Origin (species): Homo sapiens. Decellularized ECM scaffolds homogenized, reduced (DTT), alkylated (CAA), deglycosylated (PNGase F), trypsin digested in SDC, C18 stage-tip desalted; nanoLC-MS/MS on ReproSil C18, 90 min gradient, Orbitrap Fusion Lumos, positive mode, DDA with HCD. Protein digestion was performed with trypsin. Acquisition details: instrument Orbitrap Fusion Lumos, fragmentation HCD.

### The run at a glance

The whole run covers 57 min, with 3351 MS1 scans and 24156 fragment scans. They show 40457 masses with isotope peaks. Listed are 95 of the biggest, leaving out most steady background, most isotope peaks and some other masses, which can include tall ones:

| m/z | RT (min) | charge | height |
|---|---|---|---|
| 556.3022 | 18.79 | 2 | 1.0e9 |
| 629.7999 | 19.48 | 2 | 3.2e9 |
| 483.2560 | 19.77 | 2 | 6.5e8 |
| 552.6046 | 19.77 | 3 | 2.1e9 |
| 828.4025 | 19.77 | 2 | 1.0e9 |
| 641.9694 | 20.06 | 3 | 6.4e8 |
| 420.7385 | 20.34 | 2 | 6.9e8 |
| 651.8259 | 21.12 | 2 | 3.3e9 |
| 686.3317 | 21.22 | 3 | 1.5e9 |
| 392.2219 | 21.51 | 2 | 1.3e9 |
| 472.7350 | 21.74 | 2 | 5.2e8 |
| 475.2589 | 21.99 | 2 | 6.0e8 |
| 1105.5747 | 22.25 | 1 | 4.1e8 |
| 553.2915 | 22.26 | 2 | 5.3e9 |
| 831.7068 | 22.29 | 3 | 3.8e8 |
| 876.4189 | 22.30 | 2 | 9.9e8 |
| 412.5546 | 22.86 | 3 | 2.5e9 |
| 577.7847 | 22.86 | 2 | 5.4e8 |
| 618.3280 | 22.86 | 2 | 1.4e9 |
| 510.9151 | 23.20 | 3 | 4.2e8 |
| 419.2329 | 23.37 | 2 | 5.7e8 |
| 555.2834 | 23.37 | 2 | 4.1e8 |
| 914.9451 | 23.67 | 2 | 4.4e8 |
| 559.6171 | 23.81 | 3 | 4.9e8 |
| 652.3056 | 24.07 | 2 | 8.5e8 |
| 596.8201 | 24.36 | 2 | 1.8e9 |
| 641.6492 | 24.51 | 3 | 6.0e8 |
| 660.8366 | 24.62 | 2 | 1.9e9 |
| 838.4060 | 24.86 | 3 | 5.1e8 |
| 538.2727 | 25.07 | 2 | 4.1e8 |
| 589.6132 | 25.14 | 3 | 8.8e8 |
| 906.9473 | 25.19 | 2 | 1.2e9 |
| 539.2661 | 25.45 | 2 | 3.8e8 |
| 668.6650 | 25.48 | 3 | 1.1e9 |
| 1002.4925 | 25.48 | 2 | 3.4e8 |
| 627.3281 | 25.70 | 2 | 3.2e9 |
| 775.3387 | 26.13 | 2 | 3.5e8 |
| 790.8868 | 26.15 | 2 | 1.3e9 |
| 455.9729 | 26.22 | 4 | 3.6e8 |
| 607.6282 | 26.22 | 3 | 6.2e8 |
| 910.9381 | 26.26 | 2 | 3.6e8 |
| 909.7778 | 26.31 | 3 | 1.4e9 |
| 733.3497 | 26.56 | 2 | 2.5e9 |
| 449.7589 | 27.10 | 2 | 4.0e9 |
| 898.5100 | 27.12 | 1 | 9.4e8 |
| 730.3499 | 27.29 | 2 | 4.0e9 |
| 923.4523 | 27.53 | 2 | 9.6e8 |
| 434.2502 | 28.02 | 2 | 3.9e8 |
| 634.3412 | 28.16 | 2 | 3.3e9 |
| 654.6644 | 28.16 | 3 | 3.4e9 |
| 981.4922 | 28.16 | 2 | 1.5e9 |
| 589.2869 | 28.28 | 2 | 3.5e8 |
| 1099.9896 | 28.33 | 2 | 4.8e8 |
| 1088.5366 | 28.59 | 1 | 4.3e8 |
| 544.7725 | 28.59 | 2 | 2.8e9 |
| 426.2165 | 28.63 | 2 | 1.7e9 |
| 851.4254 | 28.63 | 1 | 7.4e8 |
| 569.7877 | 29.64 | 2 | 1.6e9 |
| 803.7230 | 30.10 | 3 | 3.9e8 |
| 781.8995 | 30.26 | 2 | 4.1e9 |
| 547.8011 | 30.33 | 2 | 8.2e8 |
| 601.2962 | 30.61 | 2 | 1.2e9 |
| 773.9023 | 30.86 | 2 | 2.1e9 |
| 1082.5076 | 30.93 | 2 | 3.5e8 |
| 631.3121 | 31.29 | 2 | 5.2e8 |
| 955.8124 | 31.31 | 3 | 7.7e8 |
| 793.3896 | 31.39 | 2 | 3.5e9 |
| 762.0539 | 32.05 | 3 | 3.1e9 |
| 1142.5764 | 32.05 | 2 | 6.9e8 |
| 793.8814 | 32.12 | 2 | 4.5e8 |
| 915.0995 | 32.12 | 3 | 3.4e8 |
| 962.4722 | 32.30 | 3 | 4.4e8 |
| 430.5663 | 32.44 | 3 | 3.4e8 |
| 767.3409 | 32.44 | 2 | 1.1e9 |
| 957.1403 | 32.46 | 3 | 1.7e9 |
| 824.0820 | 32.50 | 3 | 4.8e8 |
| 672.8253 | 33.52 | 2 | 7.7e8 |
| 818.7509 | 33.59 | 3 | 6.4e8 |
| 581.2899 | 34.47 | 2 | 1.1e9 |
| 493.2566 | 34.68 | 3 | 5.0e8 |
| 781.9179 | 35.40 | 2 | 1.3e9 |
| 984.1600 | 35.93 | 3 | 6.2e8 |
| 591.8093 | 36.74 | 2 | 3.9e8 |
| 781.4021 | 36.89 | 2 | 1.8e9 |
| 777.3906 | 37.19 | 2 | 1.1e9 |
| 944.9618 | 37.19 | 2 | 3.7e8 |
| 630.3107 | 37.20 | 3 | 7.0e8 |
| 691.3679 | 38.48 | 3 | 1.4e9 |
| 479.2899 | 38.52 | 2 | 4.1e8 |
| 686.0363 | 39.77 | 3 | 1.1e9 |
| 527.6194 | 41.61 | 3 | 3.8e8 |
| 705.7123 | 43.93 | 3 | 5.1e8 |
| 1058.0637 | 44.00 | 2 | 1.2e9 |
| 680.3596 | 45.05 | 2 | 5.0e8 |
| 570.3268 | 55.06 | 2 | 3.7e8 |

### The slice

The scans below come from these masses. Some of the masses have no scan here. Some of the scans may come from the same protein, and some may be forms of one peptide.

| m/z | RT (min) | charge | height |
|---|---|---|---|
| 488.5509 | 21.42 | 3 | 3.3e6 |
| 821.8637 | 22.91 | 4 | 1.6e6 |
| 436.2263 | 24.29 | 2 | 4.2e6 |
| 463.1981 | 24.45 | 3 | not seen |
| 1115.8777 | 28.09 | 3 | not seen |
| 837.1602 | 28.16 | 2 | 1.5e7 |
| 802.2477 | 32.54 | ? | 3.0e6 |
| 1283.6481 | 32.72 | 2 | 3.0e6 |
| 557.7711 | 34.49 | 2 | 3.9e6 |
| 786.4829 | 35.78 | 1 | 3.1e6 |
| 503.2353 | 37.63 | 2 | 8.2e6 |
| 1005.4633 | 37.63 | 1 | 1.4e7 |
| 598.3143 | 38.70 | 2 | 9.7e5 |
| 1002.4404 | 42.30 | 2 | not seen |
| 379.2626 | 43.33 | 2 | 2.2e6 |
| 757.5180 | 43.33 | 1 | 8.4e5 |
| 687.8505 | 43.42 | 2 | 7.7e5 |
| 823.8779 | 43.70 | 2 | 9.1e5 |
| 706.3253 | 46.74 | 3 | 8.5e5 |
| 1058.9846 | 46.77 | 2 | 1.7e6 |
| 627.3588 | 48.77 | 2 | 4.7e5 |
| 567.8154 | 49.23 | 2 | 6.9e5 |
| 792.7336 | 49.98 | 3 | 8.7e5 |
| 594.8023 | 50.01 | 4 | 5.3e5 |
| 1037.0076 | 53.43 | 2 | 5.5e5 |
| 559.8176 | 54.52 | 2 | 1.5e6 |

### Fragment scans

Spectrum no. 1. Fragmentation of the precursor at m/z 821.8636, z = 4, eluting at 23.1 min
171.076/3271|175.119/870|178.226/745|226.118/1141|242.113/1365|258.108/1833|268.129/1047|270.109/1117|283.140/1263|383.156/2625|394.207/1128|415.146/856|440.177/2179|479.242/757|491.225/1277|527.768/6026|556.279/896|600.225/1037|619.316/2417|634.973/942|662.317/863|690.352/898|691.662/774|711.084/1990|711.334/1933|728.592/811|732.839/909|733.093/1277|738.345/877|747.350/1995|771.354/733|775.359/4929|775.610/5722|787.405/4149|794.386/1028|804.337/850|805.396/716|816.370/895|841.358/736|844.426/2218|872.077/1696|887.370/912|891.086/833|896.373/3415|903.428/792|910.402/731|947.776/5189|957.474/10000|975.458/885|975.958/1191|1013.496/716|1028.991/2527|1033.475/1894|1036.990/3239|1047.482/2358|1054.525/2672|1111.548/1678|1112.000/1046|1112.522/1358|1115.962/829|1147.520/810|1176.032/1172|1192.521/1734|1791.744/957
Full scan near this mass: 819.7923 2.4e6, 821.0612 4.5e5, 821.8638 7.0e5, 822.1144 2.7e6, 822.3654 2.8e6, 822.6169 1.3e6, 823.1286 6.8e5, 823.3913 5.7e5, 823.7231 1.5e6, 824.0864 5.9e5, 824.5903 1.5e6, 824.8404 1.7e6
Marked peaks:
175.12	y(1) +R
619.32	y(6)
690.35	y(7) +A
787.41	y(8) +P
394.21	y(8)²⁺
844.43	y(9) +G
957.47	y(10) +P[Oxidation]
479.24	y(10)²⁺
1054.53	y(11) +P
527.77	y(11)²⁺
1111.55	y(12) +G
556.28	y(12)²⁺
662.32	y(14)²⁺ +PD
747.35	y(16)²⁺ +P[Oxidation]G
226.12	b(3) +GPA
283.14	b(4) +G
1192.52	b(14)
1791.74	b(20)
896.37	b(20)²⁺
1115.96	b(25)²⁺
738.35	y(16)-H2O²⁺
887.37	b(20)-H2O²⁺
171.08	internal P[Oxidation]G
242.11	internal QP[Oxidation]
268.13	internal GPP[Oxidation]
270.11	internal GPD
383.16	internal P[Oxidation]GPD
415.15	internal DP[Oxidation]GE
440.18	internal P[Oxidation]GPDG
600.23	internal P[Oxidation]GEDGQ
Candidate: GPAGPP[Oxidation]GGP[Oxidation]GDKGDP[Oxidation]GEDGQP[Oxidation]GPDGPP[Oxidation]GPAGTTGQR (30%)

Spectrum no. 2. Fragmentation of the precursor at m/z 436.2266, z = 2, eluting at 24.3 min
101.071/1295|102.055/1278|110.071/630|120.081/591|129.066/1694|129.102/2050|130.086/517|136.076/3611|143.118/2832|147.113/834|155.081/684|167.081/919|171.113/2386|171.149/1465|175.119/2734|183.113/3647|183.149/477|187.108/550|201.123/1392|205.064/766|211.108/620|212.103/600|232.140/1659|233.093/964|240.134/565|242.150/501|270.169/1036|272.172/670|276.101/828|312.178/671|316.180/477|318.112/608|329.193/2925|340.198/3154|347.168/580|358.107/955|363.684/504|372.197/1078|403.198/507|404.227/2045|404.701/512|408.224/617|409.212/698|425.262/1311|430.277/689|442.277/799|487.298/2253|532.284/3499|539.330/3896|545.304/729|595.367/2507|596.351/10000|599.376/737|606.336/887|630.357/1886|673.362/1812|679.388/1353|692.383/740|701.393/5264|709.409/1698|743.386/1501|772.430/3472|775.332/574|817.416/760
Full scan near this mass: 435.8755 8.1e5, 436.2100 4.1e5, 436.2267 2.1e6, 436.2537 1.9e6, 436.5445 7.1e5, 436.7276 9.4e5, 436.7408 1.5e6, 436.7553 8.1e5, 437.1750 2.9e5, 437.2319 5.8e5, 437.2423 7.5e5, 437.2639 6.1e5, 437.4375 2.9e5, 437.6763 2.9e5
Marked peaks:
175.12	y(1) +R
272.17	y(2) +P
329.19	y(3) +G
442.28	y(4) +L
539.33	y(5) +P
270.17	y(5)²⁺
596.35	y(6) +G
743.39	y(7) +M[Oxidation]
372.20	y(7)²⁺
129.07	b(2) +GA
276.10	b(3) +M[Oxidation]
679.39	y(7)-CH4SO
340.20	y(7)-CH4SO²⁺
363.68	y(7)-NH3²⁺
212.10	b(3)-CH4SO
101.07	a(2)
404.23	prec-CH4SO²⁺
Candidate: GAM[Oxidation]GPLGPR (99%)

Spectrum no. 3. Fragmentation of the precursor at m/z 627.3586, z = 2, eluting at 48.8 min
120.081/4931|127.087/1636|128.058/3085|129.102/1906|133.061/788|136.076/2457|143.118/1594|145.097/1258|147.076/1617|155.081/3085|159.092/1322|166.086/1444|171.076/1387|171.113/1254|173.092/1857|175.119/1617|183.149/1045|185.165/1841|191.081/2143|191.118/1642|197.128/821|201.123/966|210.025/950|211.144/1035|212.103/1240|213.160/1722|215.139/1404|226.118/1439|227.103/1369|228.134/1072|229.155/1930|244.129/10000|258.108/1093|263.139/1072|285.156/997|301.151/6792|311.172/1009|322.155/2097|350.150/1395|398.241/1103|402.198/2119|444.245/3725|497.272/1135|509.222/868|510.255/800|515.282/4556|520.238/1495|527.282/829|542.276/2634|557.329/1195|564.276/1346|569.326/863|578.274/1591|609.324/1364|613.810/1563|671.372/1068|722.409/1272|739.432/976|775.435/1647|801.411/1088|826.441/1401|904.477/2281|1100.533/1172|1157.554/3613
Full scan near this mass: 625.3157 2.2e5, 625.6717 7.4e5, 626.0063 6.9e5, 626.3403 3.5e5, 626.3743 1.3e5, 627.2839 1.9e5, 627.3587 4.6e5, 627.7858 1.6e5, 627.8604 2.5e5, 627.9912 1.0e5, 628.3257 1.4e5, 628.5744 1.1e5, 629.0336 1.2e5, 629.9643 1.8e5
Marked peaks:
147.08	y(1) +Q
244.13	y(2) +P
301.15	y(3) +G
402.20	y(4) +T
515.28	y(5) +L
213.16	b(2) +IV
569.33	b(5) +ENL
739.43	b(7) +GI
226.12	y(2)-H2O
227.10	y(2)-NH3
497.27	y(5)-H2O
609.32	b(6)-NH3
722.41	b(7)-NH3
185.17	a(2)
285.16	internal NLG
398.24	internal NLGI
Candidate: IVENLGILTGPQ (99%)

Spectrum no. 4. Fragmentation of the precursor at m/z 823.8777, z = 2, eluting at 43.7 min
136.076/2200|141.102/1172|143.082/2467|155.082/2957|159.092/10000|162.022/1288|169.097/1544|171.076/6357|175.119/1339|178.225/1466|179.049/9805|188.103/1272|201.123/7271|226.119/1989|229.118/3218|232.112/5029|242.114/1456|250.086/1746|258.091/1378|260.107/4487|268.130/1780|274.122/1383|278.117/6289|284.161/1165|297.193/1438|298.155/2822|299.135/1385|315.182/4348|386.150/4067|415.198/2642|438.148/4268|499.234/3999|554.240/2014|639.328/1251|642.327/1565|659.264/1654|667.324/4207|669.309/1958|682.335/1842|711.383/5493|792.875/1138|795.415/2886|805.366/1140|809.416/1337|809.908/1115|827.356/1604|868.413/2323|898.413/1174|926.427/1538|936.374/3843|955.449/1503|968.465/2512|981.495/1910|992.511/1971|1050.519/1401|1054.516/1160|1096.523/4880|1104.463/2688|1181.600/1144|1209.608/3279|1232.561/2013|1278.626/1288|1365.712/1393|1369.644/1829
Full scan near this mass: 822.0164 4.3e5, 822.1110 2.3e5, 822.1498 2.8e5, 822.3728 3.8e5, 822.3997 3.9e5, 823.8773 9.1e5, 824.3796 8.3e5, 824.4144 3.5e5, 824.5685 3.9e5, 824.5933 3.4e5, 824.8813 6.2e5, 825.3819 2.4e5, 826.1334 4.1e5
Marked peaks:
179.05	y(1) +C[Carbamidomethyl]
278.12	y(2) +V
438.15	y(3) +C[Carbamidomethyl]
936.37	y(7)
1104.46	y(9) +PA
1232.56	y(10) +K
229.12	b(2) +DI
415.20	b(3) +W
711.38	b(6) +KPA
968.47	b(8) +PC[Carbamidomethyl]
1096.52	b(9) +Q
1209.61	b(10) +I
1369.64	b(11) +C[Carbamidomethyl]
260.11	y(2)-H2O
201.12	a(2)
141.10	internal PA-CO
169.10	internal PA
258.09	internal PC[Carbamidomethyl]
274.12	internal IC[Carbamidomethyl]
297.19	internal KPA
315.18	internal WK
386.15	internal PC[Carbamidomethyl]Q
499.23	internal PC[Carbamidomethyl]QI
554.24	internal PAPC[Carbamidomethyl]Q
659.26	internal PC[Carbamidomethyl]QIC[Carbamidomethyl]
667.32	internal PAPC[Carbamidomethyl]QI
159.09	imm. W
Candidate: DIWKPAPC[Carbamidomethyl]QIC[Carbamidomethyl]VC[Carbamidomethyl] (99%)

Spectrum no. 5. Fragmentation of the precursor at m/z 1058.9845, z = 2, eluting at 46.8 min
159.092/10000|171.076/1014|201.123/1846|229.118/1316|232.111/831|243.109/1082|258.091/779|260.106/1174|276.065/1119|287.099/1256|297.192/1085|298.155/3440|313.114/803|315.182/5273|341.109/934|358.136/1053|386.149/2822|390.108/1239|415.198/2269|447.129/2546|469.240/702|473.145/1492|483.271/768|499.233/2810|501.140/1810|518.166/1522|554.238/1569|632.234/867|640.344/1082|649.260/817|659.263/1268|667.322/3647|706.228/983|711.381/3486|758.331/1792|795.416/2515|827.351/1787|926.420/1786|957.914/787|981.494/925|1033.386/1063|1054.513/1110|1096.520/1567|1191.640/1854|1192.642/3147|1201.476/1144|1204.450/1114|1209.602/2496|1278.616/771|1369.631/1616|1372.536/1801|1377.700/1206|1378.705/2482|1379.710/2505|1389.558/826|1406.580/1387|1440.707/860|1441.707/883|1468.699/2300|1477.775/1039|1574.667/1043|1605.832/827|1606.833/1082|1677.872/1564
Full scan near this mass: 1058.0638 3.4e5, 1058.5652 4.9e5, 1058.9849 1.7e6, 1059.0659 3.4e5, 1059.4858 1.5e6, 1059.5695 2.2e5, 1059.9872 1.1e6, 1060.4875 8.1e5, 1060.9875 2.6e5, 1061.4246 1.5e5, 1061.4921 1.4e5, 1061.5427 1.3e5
Against scan 4, this peptide measures about 470.21 Da heavier. Shared peaks include scan 4's b(2), b(3), b(6), b(9), b(10) and b(11). Moved by the same mass: that scan's y(1) to 649.26 (y(6) here), y(7) to 1406.58 (y(12) here), y(9) to 1574.67 (y(14) here).
Marked peaks:
649.26	y(6)
1406.58	y(12)
1574.67	y(14) +PA
229.12	b(2) +DI
415.20	b(3) +W
640.34	b(5) +KP
711.38	b(6) +A
1096.52	b(9) +PC[Carbamidomethyl]Q
1209.60	b(10) +I
1369.63	b(11) +C[Carbamidomethyl]
1468.70	b(12) +V
957.91	b(16)²⁺
632.23	y(6)-NH3
1389.56	y(12)-NH3
201.12	a(2)
1440.71	a(12)
243.11	internal NGA
287.10	internal DNG
297.19	internal KPA
358.14	internal DNGA
386.15	internal PC[Carbamidomethyl]Q
390.11	internal C[Carbamidomethyl]DN
447.13	internal C[Carbamidomethyl]DNG
483.27	internal WKPA
499.23	internal PC[Carbamidomethyl]QI
554.24	internal PAPC[Carbamidomethyl]Q
659.26	internal PC[Carbamidomethyl]QIC[Carbamidomethyl]
667.32	internal PAPC[Carbamidomethyl]QI
758.33	internal PC[Carbamidomethyl]QIC[Carbamidomethyl]V
159.09	imm. W
1441.71	a(12) 13C
Candidate: DIWKPAPC[Carbamidomethyl]QIC[Carbamidomethyl]VC[Carbamidomethyl]DNGAI (99%)

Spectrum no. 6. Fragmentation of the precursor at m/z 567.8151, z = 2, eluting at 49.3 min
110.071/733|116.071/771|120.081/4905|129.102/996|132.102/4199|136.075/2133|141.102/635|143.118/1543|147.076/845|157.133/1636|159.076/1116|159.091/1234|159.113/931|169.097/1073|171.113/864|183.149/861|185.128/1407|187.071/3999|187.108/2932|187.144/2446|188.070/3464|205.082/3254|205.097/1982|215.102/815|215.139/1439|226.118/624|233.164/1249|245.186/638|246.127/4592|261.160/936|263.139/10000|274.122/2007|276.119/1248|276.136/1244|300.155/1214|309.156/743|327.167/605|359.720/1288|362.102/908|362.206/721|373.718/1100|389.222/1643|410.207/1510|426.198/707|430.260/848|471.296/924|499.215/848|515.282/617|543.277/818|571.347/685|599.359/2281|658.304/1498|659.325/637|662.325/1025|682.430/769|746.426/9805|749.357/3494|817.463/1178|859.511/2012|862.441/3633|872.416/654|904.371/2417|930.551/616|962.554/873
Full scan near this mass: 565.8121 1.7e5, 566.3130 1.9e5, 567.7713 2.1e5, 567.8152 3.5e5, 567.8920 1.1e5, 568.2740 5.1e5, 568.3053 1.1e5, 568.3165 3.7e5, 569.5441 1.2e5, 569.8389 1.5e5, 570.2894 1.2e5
Marked peaks:
205.08	y(2) +DA
276.12	y(3) +A
276.14	b(2) +M[Oxidation]K
389.22	b(3) +L
599.36	b(5) +PI
746.43	b(6) +F
373.72	b(6)²⁺
859.51	b(7) +I
430.26	b(7)²⁺
930.55	b(8) +A
187.07	y(2)-H2O
682.43	b(6)-CH4SO
300.16	internal IAD
471.30	internal LPIF
120.08	imm. F
Candidate: M[Oxidation]KLPIFIADA (99%)

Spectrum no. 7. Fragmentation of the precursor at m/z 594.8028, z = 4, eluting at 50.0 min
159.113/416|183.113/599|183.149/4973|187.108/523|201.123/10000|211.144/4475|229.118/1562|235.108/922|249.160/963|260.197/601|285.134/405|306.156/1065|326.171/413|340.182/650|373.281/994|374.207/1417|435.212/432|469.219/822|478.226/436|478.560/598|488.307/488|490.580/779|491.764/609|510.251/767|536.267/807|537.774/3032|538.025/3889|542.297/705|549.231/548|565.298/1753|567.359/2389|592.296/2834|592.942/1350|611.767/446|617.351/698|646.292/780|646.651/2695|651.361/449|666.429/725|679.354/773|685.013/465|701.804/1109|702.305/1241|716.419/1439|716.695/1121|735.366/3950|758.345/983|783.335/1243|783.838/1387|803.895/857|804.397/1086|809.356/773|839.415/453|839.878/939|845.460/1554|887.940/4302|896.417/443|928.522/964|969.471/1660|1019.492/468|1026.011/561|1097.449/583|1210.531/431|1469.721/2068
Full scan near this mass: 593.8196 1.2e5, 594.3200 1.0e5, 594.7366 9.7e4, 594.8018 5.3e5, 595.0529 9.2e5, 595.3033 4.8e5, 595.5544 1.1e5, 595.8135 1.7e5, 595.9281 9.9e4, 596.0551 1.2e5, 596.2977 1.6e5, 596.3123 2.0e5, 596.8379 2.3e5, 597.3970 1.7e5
Marked peaks:
260.20	y(2) +IK
373.28	y(3) +L
488.31	y(4) +D
617.35	y(5) +E
716.42	y(6) +V
845.46	y(7) +E
491.76	y(8)²⁺ +H
565.30	y(9)²⁺ +F
1469.72	y(12) +PQD
735.37	y(12)²⁺
490.58	y(12)³⁺
803.90	y(13)²⁺ +H
536.27	y(13)³⁺
839.42	y(14)²⁺ +A
887.94	y(15)²⁺ +P
592.30	y(15)³⁺
969.47	y(16)²⁺ +Y
646.65	y(16)³⁺
1026.01	y(17)²⁺ +L
716.70	y(18)³⁺ +P
537.77	y(18)⁴⁺
229.12	b(2) +DL
326.17	b(3) +P
201.12	a(2)
183.15	internal LP-CO
211.14	internal LP
285.13	internal FH
306.16	internal PAH
374.21	internal PLY
469.22	internal YPAH
542.30	internal PLYPA
646.29	internal PAHPQD
679.35	internal PLYPAH
538.03	y(18)⁴⁺ 13C
804.40	y(13)²⁺ 13C
Candidate: DLPLYPAHPQDFHEVEDLIK (99%)

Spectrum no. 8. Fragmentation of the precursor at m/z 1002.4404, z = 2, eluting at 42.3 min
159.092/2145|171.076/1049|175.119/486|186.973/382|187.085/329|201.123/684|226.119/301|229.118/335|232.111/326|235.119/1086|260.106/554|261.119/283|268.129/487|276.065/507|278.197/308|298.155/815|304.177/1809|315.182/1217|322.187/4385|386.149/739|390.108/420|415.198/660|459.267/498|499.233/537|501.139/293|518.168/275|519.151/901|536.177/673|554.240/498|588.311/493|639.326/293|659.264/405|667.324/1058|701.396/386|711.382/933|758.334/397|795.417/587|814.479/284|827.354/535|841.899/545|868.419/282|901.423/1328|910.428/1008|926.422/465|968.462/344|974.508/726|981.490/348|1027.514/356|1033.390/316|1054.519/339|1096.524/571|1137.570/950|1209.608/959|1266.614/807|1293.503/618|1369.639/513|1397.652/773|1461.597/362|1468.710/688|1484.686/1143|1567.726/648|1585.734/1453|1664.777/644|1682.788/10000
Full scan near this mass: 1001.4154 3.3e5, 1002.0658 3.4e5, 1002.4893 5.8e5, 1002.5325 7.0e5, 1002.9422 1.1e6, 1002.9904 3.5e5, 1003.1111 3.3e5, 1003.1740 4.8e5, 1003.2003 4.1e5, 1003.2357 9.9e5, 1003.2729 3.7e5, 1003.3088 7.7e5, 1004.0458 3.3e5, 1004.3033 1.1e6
Relative to scan 5, this peptide measures about 113.09 Da lighter. Shared peaks include scan 5's b(2), b(3), b(6), b(9), b(10), b(11) and b(12). Moved by the same mass: scan 5's y(6) to 536.18 (y(5) here), y(12) to 1293.50 (y(11) here), y(14) to 1461.60 (y(13) here).
Marked peaks:
261.12	y(3) +NGA
536.18	y(5) +C[Carbamidomethyl]D
1293.50	y(11)
1461.60	y(13) +PA
229.12	b(2) +DI
415.20	b(3) +W
711.38	b(6) +KPA
968.46	b(8) +PC[Carbamidomethyl]
1096.52	b(9) +Q
1209.61	b(10) +I
1369.64	b(11) +C[Carbamidomethyl]
1468.71	b(12) +V
518.17	y(5)-H2O
519.15	y(5)-NH3
201.12	a(2)
386.15	internal PC[Carbamidomethyl]Q
390.11	internal C[Carbamidomethyl]DN
499.23	internal PC[Carbamidomethyl]QI
554.24	internal PAPC[Carbamidomethyl]Q
659.26	internal PC[Carbamidomethyl]QIC[Carbamidomethyl]
667.32	internal PAPC[Carbamidomethyl]QI
758.33	internal PC[Carbamidomethyl]QIC[Carbamidomethyl]V
159.09	imm. W
Candidate: DIWKPAPC[Carbamidomethyl]QIC[Carbamidomethyl]VC[Carbamidomethyl]DNGA (99%)

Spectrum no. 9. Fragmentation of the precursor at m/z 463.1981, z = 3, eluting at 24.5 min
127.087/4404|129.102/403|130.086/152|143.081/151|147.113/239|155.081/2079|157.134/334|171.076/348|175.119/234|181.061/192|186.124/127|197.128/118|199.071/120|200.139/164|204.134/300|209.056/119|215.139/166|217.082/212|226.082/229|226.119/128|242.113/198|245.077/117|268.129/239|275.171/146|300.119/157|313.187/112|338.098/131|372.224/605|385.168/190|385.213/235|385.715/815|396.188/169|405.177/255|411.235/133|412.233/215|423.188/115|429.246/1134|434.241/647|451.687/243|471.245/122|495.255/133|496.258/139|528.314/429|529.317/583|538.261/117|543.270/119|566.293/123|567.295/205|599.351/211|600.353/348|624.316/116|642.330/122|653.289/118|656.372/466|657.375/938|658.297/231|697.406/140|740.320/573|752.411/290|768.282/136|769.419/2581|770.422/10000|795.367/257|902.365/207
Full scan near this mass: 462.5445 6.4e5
Marked peaks:
147.11	y(1) +K
275.17	y(2) +Q
412.23	y(3) +H
543.27	y(4) +M
658.30	y(5) +D
902.37	y(7) +DE
451.69	y(7)²⁺
129.10	y(1)-H2O
130.09	y(1)-NH3
385.17	y(6)-H2O²⁺
226.08	b(2)-H2O
Candidate: ENELDEDMHQK (90%)

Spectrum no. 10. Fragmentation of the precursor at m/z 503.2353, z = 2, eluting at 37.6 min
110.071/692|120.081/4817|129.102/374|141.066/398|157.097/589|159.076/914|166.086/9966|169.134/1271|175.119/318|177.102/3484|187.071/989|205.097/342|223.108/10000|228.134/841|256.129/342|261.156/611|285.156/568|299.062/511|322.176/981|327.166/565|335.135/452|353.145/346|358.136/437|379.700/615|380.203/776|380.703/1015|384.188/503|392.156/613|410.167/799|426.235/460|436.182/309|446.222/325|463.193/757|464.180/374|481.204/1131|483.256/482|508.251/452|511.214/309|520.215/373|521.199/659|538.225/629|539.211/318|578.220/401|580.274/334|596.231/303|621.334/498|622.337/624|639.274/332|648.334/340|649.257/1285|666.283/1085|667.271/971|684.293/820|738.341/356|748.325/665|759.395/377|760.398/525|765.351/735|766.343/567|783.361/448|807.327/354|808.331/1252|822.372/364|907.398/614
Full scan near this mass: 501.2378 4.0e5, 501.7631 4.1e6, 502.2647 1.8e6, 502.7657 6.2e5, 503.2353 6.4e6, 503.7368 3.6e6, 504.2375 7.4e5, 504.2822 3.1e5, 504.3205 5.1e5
Marked peaks:
166.09	y(1) +F
223.11	y(2) +G
322.18	y(3) +V
648.33	y(7)
187.07	b(2) +GE
358.14	b(4) +NG
684.29	b(8)
783.36	b(9) +V
205.10	y(2)-H2O
538.23	b(6)-H2O
539.21	b(6)-NH3
596.23	b(7)-NH3
666.28	b(8)-H2O
667.27	b(8)-NH3
765.35	b(9)-H2O
766.34	b(9)-NH3
822.37	b(10)-H2O
159.08	a(2)
129.10	internal VG-CO
157.10	internal VG
228.13	internal GAV
256.13	internal GPT
285.16	internal GAVG
327.17	internal PTGA
426.24	internal PTGAV
483.26	internal PTGAVG
120.08	imm. F
Candidate: GENGPTGAVGF (99%)

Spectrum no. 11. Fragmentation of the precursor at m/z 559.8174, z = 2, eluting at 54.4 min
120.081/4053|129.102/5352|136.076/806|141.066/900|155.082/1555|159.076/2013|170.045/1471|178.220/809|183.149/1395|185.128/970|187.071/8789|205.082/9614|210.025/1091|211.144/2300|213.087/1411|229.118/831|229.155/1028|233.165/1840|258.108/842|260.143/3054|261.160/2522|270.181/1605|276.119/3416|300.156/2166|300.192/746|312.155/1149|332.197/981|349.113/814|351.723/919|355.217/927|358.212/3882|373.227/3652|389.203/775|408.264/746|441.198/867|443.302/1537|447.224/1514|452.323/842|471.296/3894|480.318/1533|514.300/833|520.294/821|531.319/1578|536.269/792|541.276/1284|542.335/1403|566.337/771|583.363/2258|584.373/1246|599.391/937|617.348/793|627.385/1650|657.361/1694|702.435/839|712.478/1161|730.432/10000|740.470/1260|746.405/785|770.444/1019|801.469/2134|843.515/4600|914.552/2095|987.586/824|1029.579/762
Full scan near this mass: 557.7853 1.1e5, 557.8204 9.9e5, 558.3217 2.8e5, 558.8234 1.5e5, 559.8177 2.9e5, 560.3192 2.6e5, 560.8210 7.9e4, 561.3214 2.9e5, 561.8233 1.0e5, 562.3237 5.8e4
Compared with scan 6, the neutral mass is about 16.00 Da lighter. Recurring here: scan 6's y(2) and y(3). Shifted by that mass: that scan's b(2) to 260.14, b(3) to 373.23, b(5) to 583.36, b(6) to 730.43, b(7) to 843.52.
Marked peaks:
205.08	y(2) +DA
276.12	y(3) +A
389.20	y(4) +I
536.27	y(5) +F
746.41	y(7) +PI
987.59	y(9) +KL
260.14	b(2) +MK
373.23	b(3) +L
583.36	b(5) +PI
730.43	b(6) +F
843.52	b(7) +I
914.55	b(8) +A
1029.58	b(9) +D
187.07	y(2)-H2O
258.11	y(3)-H2O
355.22	b(3)-H2O
566.34	b(5)-NH3
702.44	a(6)
183.15	internal LP-CO
185.13	internal IA
211.14	internal LP
233.17	internal IF-CO
261.16	internal IF
300.16	internal IAD
332.20	internal FIA
358.21	internal PIF
447.22	internal FIAD
452.32	internal KLPI
471.30	internal LPIF
542.34	internal PIFIA
657.36	internal PIFIAD
120.08	imm. F
Candidate: MKLPIFIADA (99%)

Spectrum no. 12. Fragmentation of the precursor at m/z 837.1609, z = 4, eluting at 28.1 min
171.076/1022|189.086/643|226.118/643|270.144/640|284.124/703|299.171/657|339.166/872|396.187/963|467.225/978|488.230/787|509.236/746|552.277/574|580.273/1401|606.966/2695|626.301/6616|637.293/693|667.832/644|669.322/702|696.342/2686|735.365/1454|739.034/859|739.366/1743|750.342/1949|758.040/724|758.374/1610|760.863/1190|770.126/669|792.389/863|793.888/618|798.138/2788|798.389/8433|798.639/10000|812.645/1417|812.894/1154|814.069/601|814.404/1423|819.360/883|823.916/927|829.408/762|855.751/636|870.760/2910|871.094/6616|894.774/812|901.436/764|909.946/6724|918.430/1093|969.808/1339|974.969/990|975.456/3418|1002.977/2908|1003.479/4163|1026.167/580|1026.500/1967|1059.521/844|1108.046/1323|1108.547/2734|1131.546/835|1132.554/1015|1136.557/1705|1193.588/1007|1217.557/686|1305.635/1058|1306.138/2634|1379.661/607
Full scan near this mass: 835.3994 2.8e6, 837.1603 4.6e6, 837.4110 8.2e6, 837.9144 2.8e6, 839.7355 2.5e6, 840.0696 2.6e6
Marked peaks:
626.30	y(6)
667.83	y(13)²⁺
696.34	y(14)²⁺ +G
760.86	y(15)²⁺ +E
909.95	y(18)²⁺ +P[Oxidation]GK
606.97	y(18)³⁺
1002.98	y(20)²⁺ +GE
1059.52	y(21)²⁺ +L
1108.05	y(22)²⁺ +P
739.03	y(22)³⁺
1136.56	y(23)²⁺ +G
758.04	y(23)³⁺
814.07	y(25)³⁺ +PA
1305.64	y(27)²⁺ +P[Oxidation]G
870.76	y(27)³⁺
1026.17	y(33)³⁺
798.14	y(34)⁴⁺ +P[Oxidation]
270.14	b(3) +VGP[Oxidation]
1003.48	b(12)
1131.55	b(14) +AG
901.44	y(18)-NH3²⁺
226.12	internal GPA
284.12	internal GP[Oxidation]P[Oxidation]
299.17	internal P[Oxidation]GK
339.17	internal P[Oxidation]GPA
396.19	internal P[Oxidation]GPAG
467.23	internal P[Oxidation]GPAGA
509.24	internal P[Oxidation]P[Oxidation]GPAG
739.37	y(22)³⁺ 13C
758.37	y(23)³⁺ 13C
798.39	y(34)⁴⁺ 13C
798.64	y(34)⁴⁺ 13C2
814.40	y(25)³⁺ 13C
871.09	y(27)³⁺ 13C
1026.50	y(33)³⁺ 13C
1108.55	y(22)²⁺ 13C
1132.55	b(14) 13C
1306.14	y(27)²⁺ 13C
Candidate: VGP[Oxidation]P[Oxidation]GPAGAP[Oxidation]GPAGPLGEP[Oxidation]GKEGPP[Oxidation]GLRGDP[Oxidation]GSHGR (35%)

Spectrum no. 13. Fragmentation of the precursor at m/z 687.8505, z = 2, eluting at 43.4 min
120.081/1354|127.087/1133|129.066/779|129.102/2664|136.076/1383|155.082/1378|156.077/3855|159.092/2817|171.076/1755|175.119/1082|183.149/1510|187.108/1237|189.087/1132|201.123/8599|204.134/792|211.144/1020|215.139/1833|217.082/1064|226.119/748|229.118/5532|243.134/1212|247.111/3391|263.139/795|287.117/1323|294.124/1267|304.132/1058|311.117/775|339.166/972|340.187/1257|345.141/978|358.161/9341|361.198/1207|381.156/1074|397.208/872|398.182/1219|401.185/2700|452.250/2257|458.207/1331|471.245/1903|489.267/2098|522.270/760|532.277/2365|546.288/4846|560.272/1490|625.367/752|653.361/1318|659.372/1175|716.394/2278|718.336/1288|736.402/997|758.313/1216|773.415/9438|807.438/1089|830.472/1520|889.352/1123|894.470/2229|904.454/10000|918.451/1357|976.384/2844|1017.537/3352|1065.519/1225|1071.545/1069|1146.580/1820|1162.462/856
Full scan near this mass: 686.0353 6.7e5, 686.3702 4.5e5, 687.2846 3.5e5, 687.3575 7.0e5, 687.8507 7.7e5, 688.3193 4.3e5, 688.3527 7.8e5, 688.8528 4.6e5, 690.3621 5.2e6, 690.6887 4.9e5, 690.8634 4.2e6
Marked peaks:
204.13	y(2) +GK
489.27	y(5) +PST
546.29	y(6) +G
659.37	y(7) +L
716.39	y(8) +G
773.42	y(9) +G
904.45	y(10) +M
1017.54	y(11) +I
1146.58	y(12) +E
229.12	b(2) +DI
358.16	b(3) +E
471.25	b(4) +I
129.10	y(1)-H2O
187.11	y(2)-NH3
201.12	a(2)
127.09	internal GP-CO
155.08	internal GP
171.08	internal ST-H2O
189.09	internal ST
215.14	internal IE-CO
243.13	internal IE
Candidate: DIEIMGGLGPSTGK (99%)

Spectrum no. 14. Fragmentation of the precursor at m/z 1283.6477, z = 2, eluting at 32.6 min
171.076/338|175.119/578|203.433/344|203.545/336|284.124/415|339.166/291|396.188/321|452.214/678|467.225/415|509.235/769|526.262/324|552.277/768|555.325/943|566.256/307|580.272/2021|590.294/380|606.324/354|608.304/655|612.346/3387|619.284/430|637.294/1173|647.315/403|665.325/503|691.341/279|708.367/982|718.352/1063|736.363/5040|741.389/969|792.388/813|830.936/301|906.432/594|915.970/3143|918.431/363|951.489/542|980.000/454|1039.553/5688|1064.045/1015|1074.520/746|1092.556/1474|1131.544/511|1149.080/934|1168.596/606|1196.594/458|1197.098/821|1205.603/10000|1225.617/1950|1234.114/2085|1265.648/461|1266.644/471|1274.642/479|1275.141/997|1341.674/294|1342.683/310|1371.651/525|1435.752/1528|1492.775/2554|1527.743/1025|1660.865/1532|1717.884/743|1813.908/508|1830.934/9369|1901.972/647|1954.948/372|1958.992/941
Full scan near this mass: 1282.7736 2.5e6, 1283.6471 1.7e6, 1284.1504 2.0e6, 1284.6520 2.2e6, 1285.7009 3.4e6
Marked peaks:
175.12	y(1) +R
555.33	y(5)
612.35	y(6) +G
741.39	y(7) +E
1039.55	y(10) +P[Oxidation]GK
1168.60	y(11) +E
1225.62	y(12) +G
1435.75	y(14) +PL
1492.78	y(15) +G
1660.87	y(17) +PA
830.94	y(17)²⁺
1717.88	y(18) +G
1830.93	y(19) +P[Oxidation]
915.97	y(19)²⁺
1901.97	y(20) +A
951.49	y(20)²⁺
1958.99	y(21) +G
980.00	y(21)²⁺
1064.05	y(23)²⁺ +PA
1092.56	y(24)²⁺ +G
1149.08	y(25)²⁺ +P[Oxidation]
1205.60	y(26)²⁺ +P[Oxidation]
1234.11	y(27)²⁺ +G
608.30	b(7)
665.33	b(8) +G
736.36	b(9) +A
906.43	b(11) +P[Oxidation]G
1074.52	b(13) +PA
1131.54	b(14) +G
1341.67	b(16) +PL
1527.74	b(18) +GE
1954.95	b(22)
1196.59	b(27)²⁺
1813.91	y(19)-NH3
1197.10	y(26)-NH3²⁺
590.29	b(7)-H2O
647.32	b(8)-H2O
718.35	b(9)-H2O
708.37	a(9)
1274.64	prec-H2O²⁺
1275.14	prec-NH3²⁺
171.08	internal GP[Oxidation]
284.12	internal GP[Oxidation]P[Oxidation]
339.17	internal P[Oxidation]GPA
396.19	internal P[Oxidation]GPAG
452.21	internal P[Oxidation]P[Oxidation]GPA
467.23	internal P[Oxidation]GPAGA
509.24	internal P[Oxidation]P[Oxidation]GPAG
1342.68	b(16) 13C
Candidate: VGP[Oxidation]P[Oxidation]GPAGAP[Oxidation]GPAGPLGEP[Oxidation]GKEGPP[Oxidation]GLR (70%)

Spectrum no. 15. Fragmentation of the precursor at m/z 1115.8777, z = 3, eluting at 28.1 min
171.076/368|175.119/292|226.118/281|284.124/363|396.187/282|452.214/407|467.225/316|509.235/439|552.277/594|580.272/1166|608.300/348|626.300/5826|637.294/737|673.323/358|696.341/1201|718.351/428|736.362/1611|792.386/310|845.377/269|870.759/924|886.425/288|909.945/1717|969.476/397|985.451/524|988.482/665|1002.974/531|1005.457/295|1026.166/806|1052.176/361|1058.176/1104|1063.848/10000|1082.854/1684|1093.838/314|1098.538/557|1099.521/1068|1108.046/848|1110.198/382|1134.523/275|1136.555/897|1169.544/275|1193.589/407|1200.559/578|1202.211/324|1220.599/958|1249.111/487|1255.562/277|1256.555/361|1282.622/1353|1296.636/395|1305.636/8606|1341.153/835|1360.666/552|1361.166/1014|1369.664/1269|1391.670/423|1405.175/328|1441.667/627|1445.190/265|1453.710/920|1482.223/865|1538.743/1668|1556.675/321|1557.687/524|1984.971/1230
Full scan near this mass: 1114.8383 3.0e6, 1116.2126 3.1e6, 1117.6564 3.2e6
Marked peaks:
175.12	y(1) +R
626.30	y(6)
1391.67	y(14)
696.34	y(14)²⁺
909.95	y(18)²⁺
1002.97	y(20)²⁺ +GE
1108.05	y(22)²⁺ +PL
1136.56	y(23)²⁺ +G
1220.60	y(25)²⁺ +PA
1249.11	y(26)²⁺ +G
1305.64	y(27)²⁺ +P[Oxidation]
1341.15	y(28)²⁺ +A
1369.66	y(29)²⁺ +G
1405.18	y(30)²⁺ +A
1453.71	y(31)²⁺ +P
1482.22	y(32)²⁺ +G
1538.74	y(33)²⁺ +P[Oxidation]
1026.17	y(33)³⁺
1063.85	y(34)³⁺ +P[Oxidation]
1082.85	y(35)³⁺ +G
608.30	b(7)
736.36	b(9) +GA
1360.67	b(30)²⁺
1296.64	y(27)-H2O²⁺
1445.19	y(31)-NH3²⁺
718.35	b(9)-H2O
1110.20	prec-NH3³⁺
171.08	internal GP[Oxidation]
226.12	internal GPA
284.12	internal GP[Oxidation]P[Oxidation]
396.19	internal P[Oxidation]GPAG
452.21	internal P[Oxidation]P[Oxidation]GPA
467.23	internal P[Oxidation]GPAGA
509.24	internal P[Oxidation]P[Oxidation]GPAG
1361.17	b(30)²⁺ 13C
Candidate: VGP[Oxidation]P[Oxidation]GPAGAP[Oxidation]GPAGPLGEP[Oxidation]GKEGPP[Oxidation]GLRGDP[Oxidation]GSHGR (35%)

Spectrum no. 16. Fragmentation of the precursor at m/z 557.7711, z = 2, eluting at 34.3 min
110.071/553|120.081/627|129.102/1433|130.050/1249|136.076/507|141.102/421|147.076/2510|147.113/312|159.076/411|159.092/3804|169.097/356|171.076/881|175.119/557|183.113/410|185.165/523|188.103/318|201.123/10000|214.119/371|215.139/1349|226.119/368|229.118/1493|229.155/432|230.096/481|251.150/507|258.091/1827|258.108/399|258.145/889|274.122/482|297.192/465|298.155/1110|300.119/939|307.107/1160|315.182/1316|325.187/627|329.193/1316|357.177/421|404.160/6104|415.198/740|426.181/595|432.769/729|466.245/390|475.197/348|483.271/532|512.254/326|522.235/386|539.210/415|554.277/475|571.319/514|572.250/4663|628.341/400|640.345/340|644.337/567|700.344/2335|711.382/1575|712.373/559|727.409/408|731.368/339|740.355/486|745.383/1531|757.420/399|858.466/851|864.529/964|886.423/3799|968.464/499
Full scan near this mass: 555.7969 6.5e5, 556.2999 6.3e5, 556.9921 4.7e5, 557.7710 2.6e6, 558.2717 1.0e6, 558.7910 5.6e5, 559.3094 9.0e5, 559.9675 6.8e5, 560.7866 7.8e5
Relative to scan 4, this peptide measures about 532.21 Da lighter. Recurring here: scan 4's b(2), b(3), b(6) and b(8). Moved by the same mass: that scan's y(7) to 404.16 (y(3) here), y(9) to 572.25 (y(5) here), y(10) to 700.34 (y(6) here).
Marked peaks:
147.08	y(1) +Q
307.11	y(2) +C[Carbamidomethyl]
404.16	y(3) +P
475.20	y(4) +A
572.25	y(5) +P
700.34	y(6) +K
886.42	y(7) +W
229.12	b(2) +DI
415.20	b(3) +W
640.35	b(5) +KP
711.38	b(6) +A
968.46	b(8) +PC[Carbamidomethyl]
130.05	y(1)-NH3
201.12	a(2)
141.10	internal PA-CO
169.10	internal PA
230.10	internal PC[Carbamidomethyl]-CO
258.09	internal PC[Carbamidomethyl]
297.19	internal KPA
315.18	internal WK
426.18	internal PAPC[Carbamidomethyl]
483.27	internal WKPA
159.09	imm. W
Candidate: DIWKPAPC[Carbamidomethyl]Q (99%)

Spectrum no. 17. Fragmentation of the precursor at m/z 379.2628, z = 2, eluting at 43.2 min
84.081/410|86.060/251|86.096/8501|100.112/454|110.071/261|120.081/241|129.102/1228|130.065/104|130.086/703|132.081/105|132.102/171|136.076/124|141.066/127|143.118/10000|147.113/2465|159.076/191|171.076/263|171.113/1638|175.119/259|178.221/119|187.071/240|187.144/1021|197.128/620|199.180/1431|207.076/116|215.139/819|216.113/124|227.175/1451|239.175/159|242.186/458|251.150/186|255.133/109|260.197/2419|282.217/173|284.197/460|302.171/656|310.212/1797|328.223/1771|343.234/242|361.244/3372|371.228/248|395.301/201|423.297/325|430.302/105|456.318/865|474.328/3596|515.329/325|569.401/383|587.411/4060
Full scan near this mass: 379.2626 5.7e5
Marked peaks:
147.11	y(1) +K
260.20	y(2) +L
361.24	y(3) +T
474.33	y(4) +L
587.41	y(5) +I
171.11	b(2) +GL
284.20	b(3) +I
129.10	y(1)-H2O
130.09	y(1)-NH3
242.19	y(2)-H2O
343.23	y(3)-H2O
456.32	y(4)-H2O
569.40	y(5)-H2O
143.12	a(2)
187.14	internal LT-CO
197.13	internal LT-H2O
199.18	internal LI-CO
215.14	internal LT
227.18	internal LI
310.21	internal ILT-H2O
328.22	internal ILT
84.08	imm. K-NH3
86.10	imm. L/I
Candidate: GLILTLK (95%)

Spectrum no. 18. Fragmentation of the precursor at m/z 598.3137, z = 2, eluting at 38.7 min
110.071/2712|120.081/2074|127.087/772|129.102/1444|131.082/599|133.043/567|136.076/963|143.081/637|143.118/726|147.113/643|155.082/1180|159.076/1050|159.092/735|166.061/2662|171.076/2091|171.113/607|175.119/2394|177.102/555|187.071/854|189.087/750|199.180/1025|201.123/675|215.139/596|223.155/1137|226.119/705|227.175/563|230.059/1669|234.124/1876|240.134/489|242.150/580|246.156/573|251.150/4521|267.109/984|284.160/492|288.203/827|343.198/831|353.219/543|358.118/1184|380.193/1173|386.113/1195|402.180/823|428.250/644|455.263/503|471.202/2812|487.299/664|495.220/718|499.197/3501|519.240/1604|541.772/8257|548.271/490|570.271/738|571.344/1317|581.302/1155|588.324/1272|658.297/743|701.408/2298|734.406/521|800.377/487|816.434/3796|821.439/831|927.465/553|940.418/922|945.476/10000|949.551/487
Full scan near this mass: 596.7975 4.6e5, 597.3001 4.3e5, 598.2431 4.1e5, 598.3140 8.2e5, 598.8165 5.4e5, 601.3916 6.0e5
Marked peaks:
175.12	y(1) +R
288.20	y(2) +I
588.32	y(4) +WN
701.41	y(5) +I
816.43	y(6) +D
945.48	y(7) +E
541.77	y(8)²⁺ +H
251.15	b(2) +IH
380.19	b(3) +E
495.22	b(4) +D
927.47	y(7)-H2O
223.16	a(2)
267.11	internal HE
110.07	imm. H
159.09	imm. W
Candidate: IHEDIWNIR (99%)

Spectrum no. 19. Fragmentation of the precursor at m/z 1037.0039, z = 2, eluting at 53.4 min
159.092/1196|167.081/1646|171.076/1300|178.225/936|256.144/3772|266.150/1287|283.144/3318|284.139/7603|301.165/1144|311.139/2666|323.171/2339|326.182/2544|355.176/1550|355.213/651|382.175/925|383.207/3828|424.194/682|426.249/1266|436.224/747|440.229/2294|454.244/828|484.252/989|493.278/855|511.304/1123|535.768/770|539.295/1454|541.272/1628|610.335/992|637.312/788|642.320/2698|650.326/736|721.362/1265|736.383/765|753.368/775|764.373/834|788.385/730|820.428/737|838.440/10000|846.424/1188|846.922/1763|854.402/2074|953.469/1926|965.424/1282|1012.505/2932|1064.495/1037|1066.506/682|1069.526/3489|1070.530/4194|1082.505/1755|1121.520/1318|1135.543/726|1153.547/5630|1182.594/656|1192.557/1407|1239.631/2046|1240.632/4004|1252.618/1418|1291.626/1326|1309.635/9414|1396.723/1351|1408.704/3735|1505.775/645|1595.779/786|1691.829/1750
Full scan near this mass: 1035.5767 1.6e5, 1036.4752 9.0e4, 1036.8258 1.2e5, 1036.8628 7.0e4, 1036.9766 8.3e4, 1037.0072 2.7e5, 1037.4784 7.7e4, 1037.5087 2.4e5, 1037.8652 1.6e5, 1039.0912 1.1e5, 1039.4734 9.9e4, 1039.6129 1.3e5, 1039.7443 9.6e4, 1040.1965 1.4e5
Marked peaks:
326.18	y(3) +HAV
484.25	y(5) +SA
541.27	y(6) +G
642.32	y(7) +T
838.44	y(9) +PV
953.47	y(10) +D
1082.51	y(11) +E
1153.55	y(12) +A
1252.62	y(13) +V
1309.64	y(14) +G
1408.70	y(15) +V
1691.83	y(17) +PW
846.42	y(17)²⁺
311.14	b(2) +YF
382.18	b(3) +A
764.37	b(6) +PWV
820.43	y(9)-H2O
1064.50	y(11)-H2O
1135.54	y(12)-H2O
1291.63	y(14)-H2O
283.14	a(2)
736.38	a(6)
256.14	internal PW-CO
284.14	internal PW
355.18	internal APW
383.21	internal PWV
440.23	internal PWVG
454.24	internal APWV
539.30	internal PWVGV
610.34	internal PWVGVA
159.09	imm. W
846.92	y(17)²⁺ 13C
Candidate: YFAPWVGVAEDPVTGSAHAV (99%)

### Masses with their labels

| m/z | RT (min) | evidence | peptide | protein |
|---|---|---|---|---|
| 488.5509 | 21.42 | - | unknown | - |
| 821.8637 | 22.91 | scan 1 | GPAGPP[Oxidation]GGP[Oxidation]GDKGDP[Oxidation]GEDGQP[Oxidation]GPDGPP[Oxidation]GPAGTTGQR (only a guess) | COL5A2, if the peptide is right |
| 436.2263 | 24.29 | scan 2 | GAM[Oxidation]GPLGPR | COL5A2 |
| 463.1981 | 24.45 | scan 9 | ENELDEDMHQK | PBLD |
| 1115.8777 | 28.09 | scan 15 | VGP[Oxidation]P[Oxidation]GPAGAP[Oxidation]GPAGPLGEP[Oxidation]GKEGPP[Oxidation]GLRGDP[Oxidation]GSHGR (only a guess) | COL5A2, if the peptide is right |
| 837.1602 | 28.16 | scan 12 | VGP[Oxidation]P[Oxidation]GPAGAP[Oxidation]GPAGPLGEP[Oxidation]GKEGPP[Oxidation]GLRGDP[Oxidation]GSHGR (only a guess) | COL5A2, if the peptide is right |
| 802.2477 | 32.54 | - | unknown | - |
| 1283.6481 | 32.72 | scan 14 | VGP[Oxidation]P[Oxidation]GPAGAP[Oxidation]GPAGPLGEP[Oxidation]GKEGPP[Oxidation]GLR (uncertain) | COL5A2, if the peptide is right |
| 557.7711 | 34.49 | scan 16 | DIWKPAPC[Carbamidomethyl]Q | COL5A2 |
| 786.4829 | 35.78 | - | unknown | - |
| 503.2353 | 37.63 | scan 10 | GENGPTGAVGF | COL5A2 |
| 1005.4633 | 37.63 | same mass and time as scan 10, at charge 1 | GENGPTGAVGF | COL5A2 |
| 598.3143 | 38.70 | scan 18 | IHEDIWNIR | RNASE4 |
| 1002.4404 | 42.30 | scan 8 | DIWKPAPC[Carbamidomethyl]QIC[Carbamidomethyl]VC[Carbamidomethyl]DNGA | COL5A2 |
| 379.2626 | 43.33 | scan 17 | GLILTLK | PBLD |
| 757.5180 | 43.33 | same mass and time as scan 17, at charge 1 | GLILTLK | PBLD |
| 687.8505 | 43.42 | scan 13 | DIEIMGGLGPSTGK | AGXT |
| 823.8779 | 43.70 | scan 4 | DIWKPAPC[Carbamidomethyl]QIC[Carbamidomethyl]VC[Carbamidomethyl] | COL5A2 |
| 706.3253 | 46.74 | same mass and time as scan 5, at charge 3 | DIWKPAPC[Carbamidomethyl]QIC[Carbamidomethyl]VC[Carbamidomethyl]DNGAI | COL5A2 |
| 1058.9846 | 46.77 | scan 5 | DIWKPAPC[Carbamidomethyl]QIC[Carbamidomethyl]VC[Carbamidomethyl]DNGAI | COL5A2 |
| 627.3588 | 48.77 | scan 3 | IVENLGILTGPQ | EPS8L2 |
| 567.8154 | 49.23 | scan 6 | M[Oxidation]KLPIFIADA | PBLD |
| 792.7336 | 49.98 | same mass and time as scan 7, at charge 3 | DLPLYPAHPQDFHEVEDLIK | PBLD |
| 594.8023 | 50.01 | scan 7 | DLPLYPAHPQDFHEVEDLIK | PBLD |
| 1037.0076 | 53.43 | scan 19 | YFAPWVGVAEDPVTGSAHAV | PBLD |
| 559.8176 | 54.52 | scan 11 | MKLPIFIADA | PBLD |

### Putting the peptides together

- Scans 2, 4, 5, 8, 10 and 16: 6 peptides of Collagen alpha-2(V) chain (COL5A2, P05997). These scans cover residues 52-69, 330-338 and 837-847 of its 1499 residues. Scans 1, 12, 14 and 15 may belong here too.
- Scans 6, 7, 9, 11, 17 and 19: 5 peptides of Phenazine biosynthesis-like domain-containing protein (PBLD, P30039). These scans cover residues 1-10, 27-37, 122-141, 195-201 and 217-236 of its 288 residues.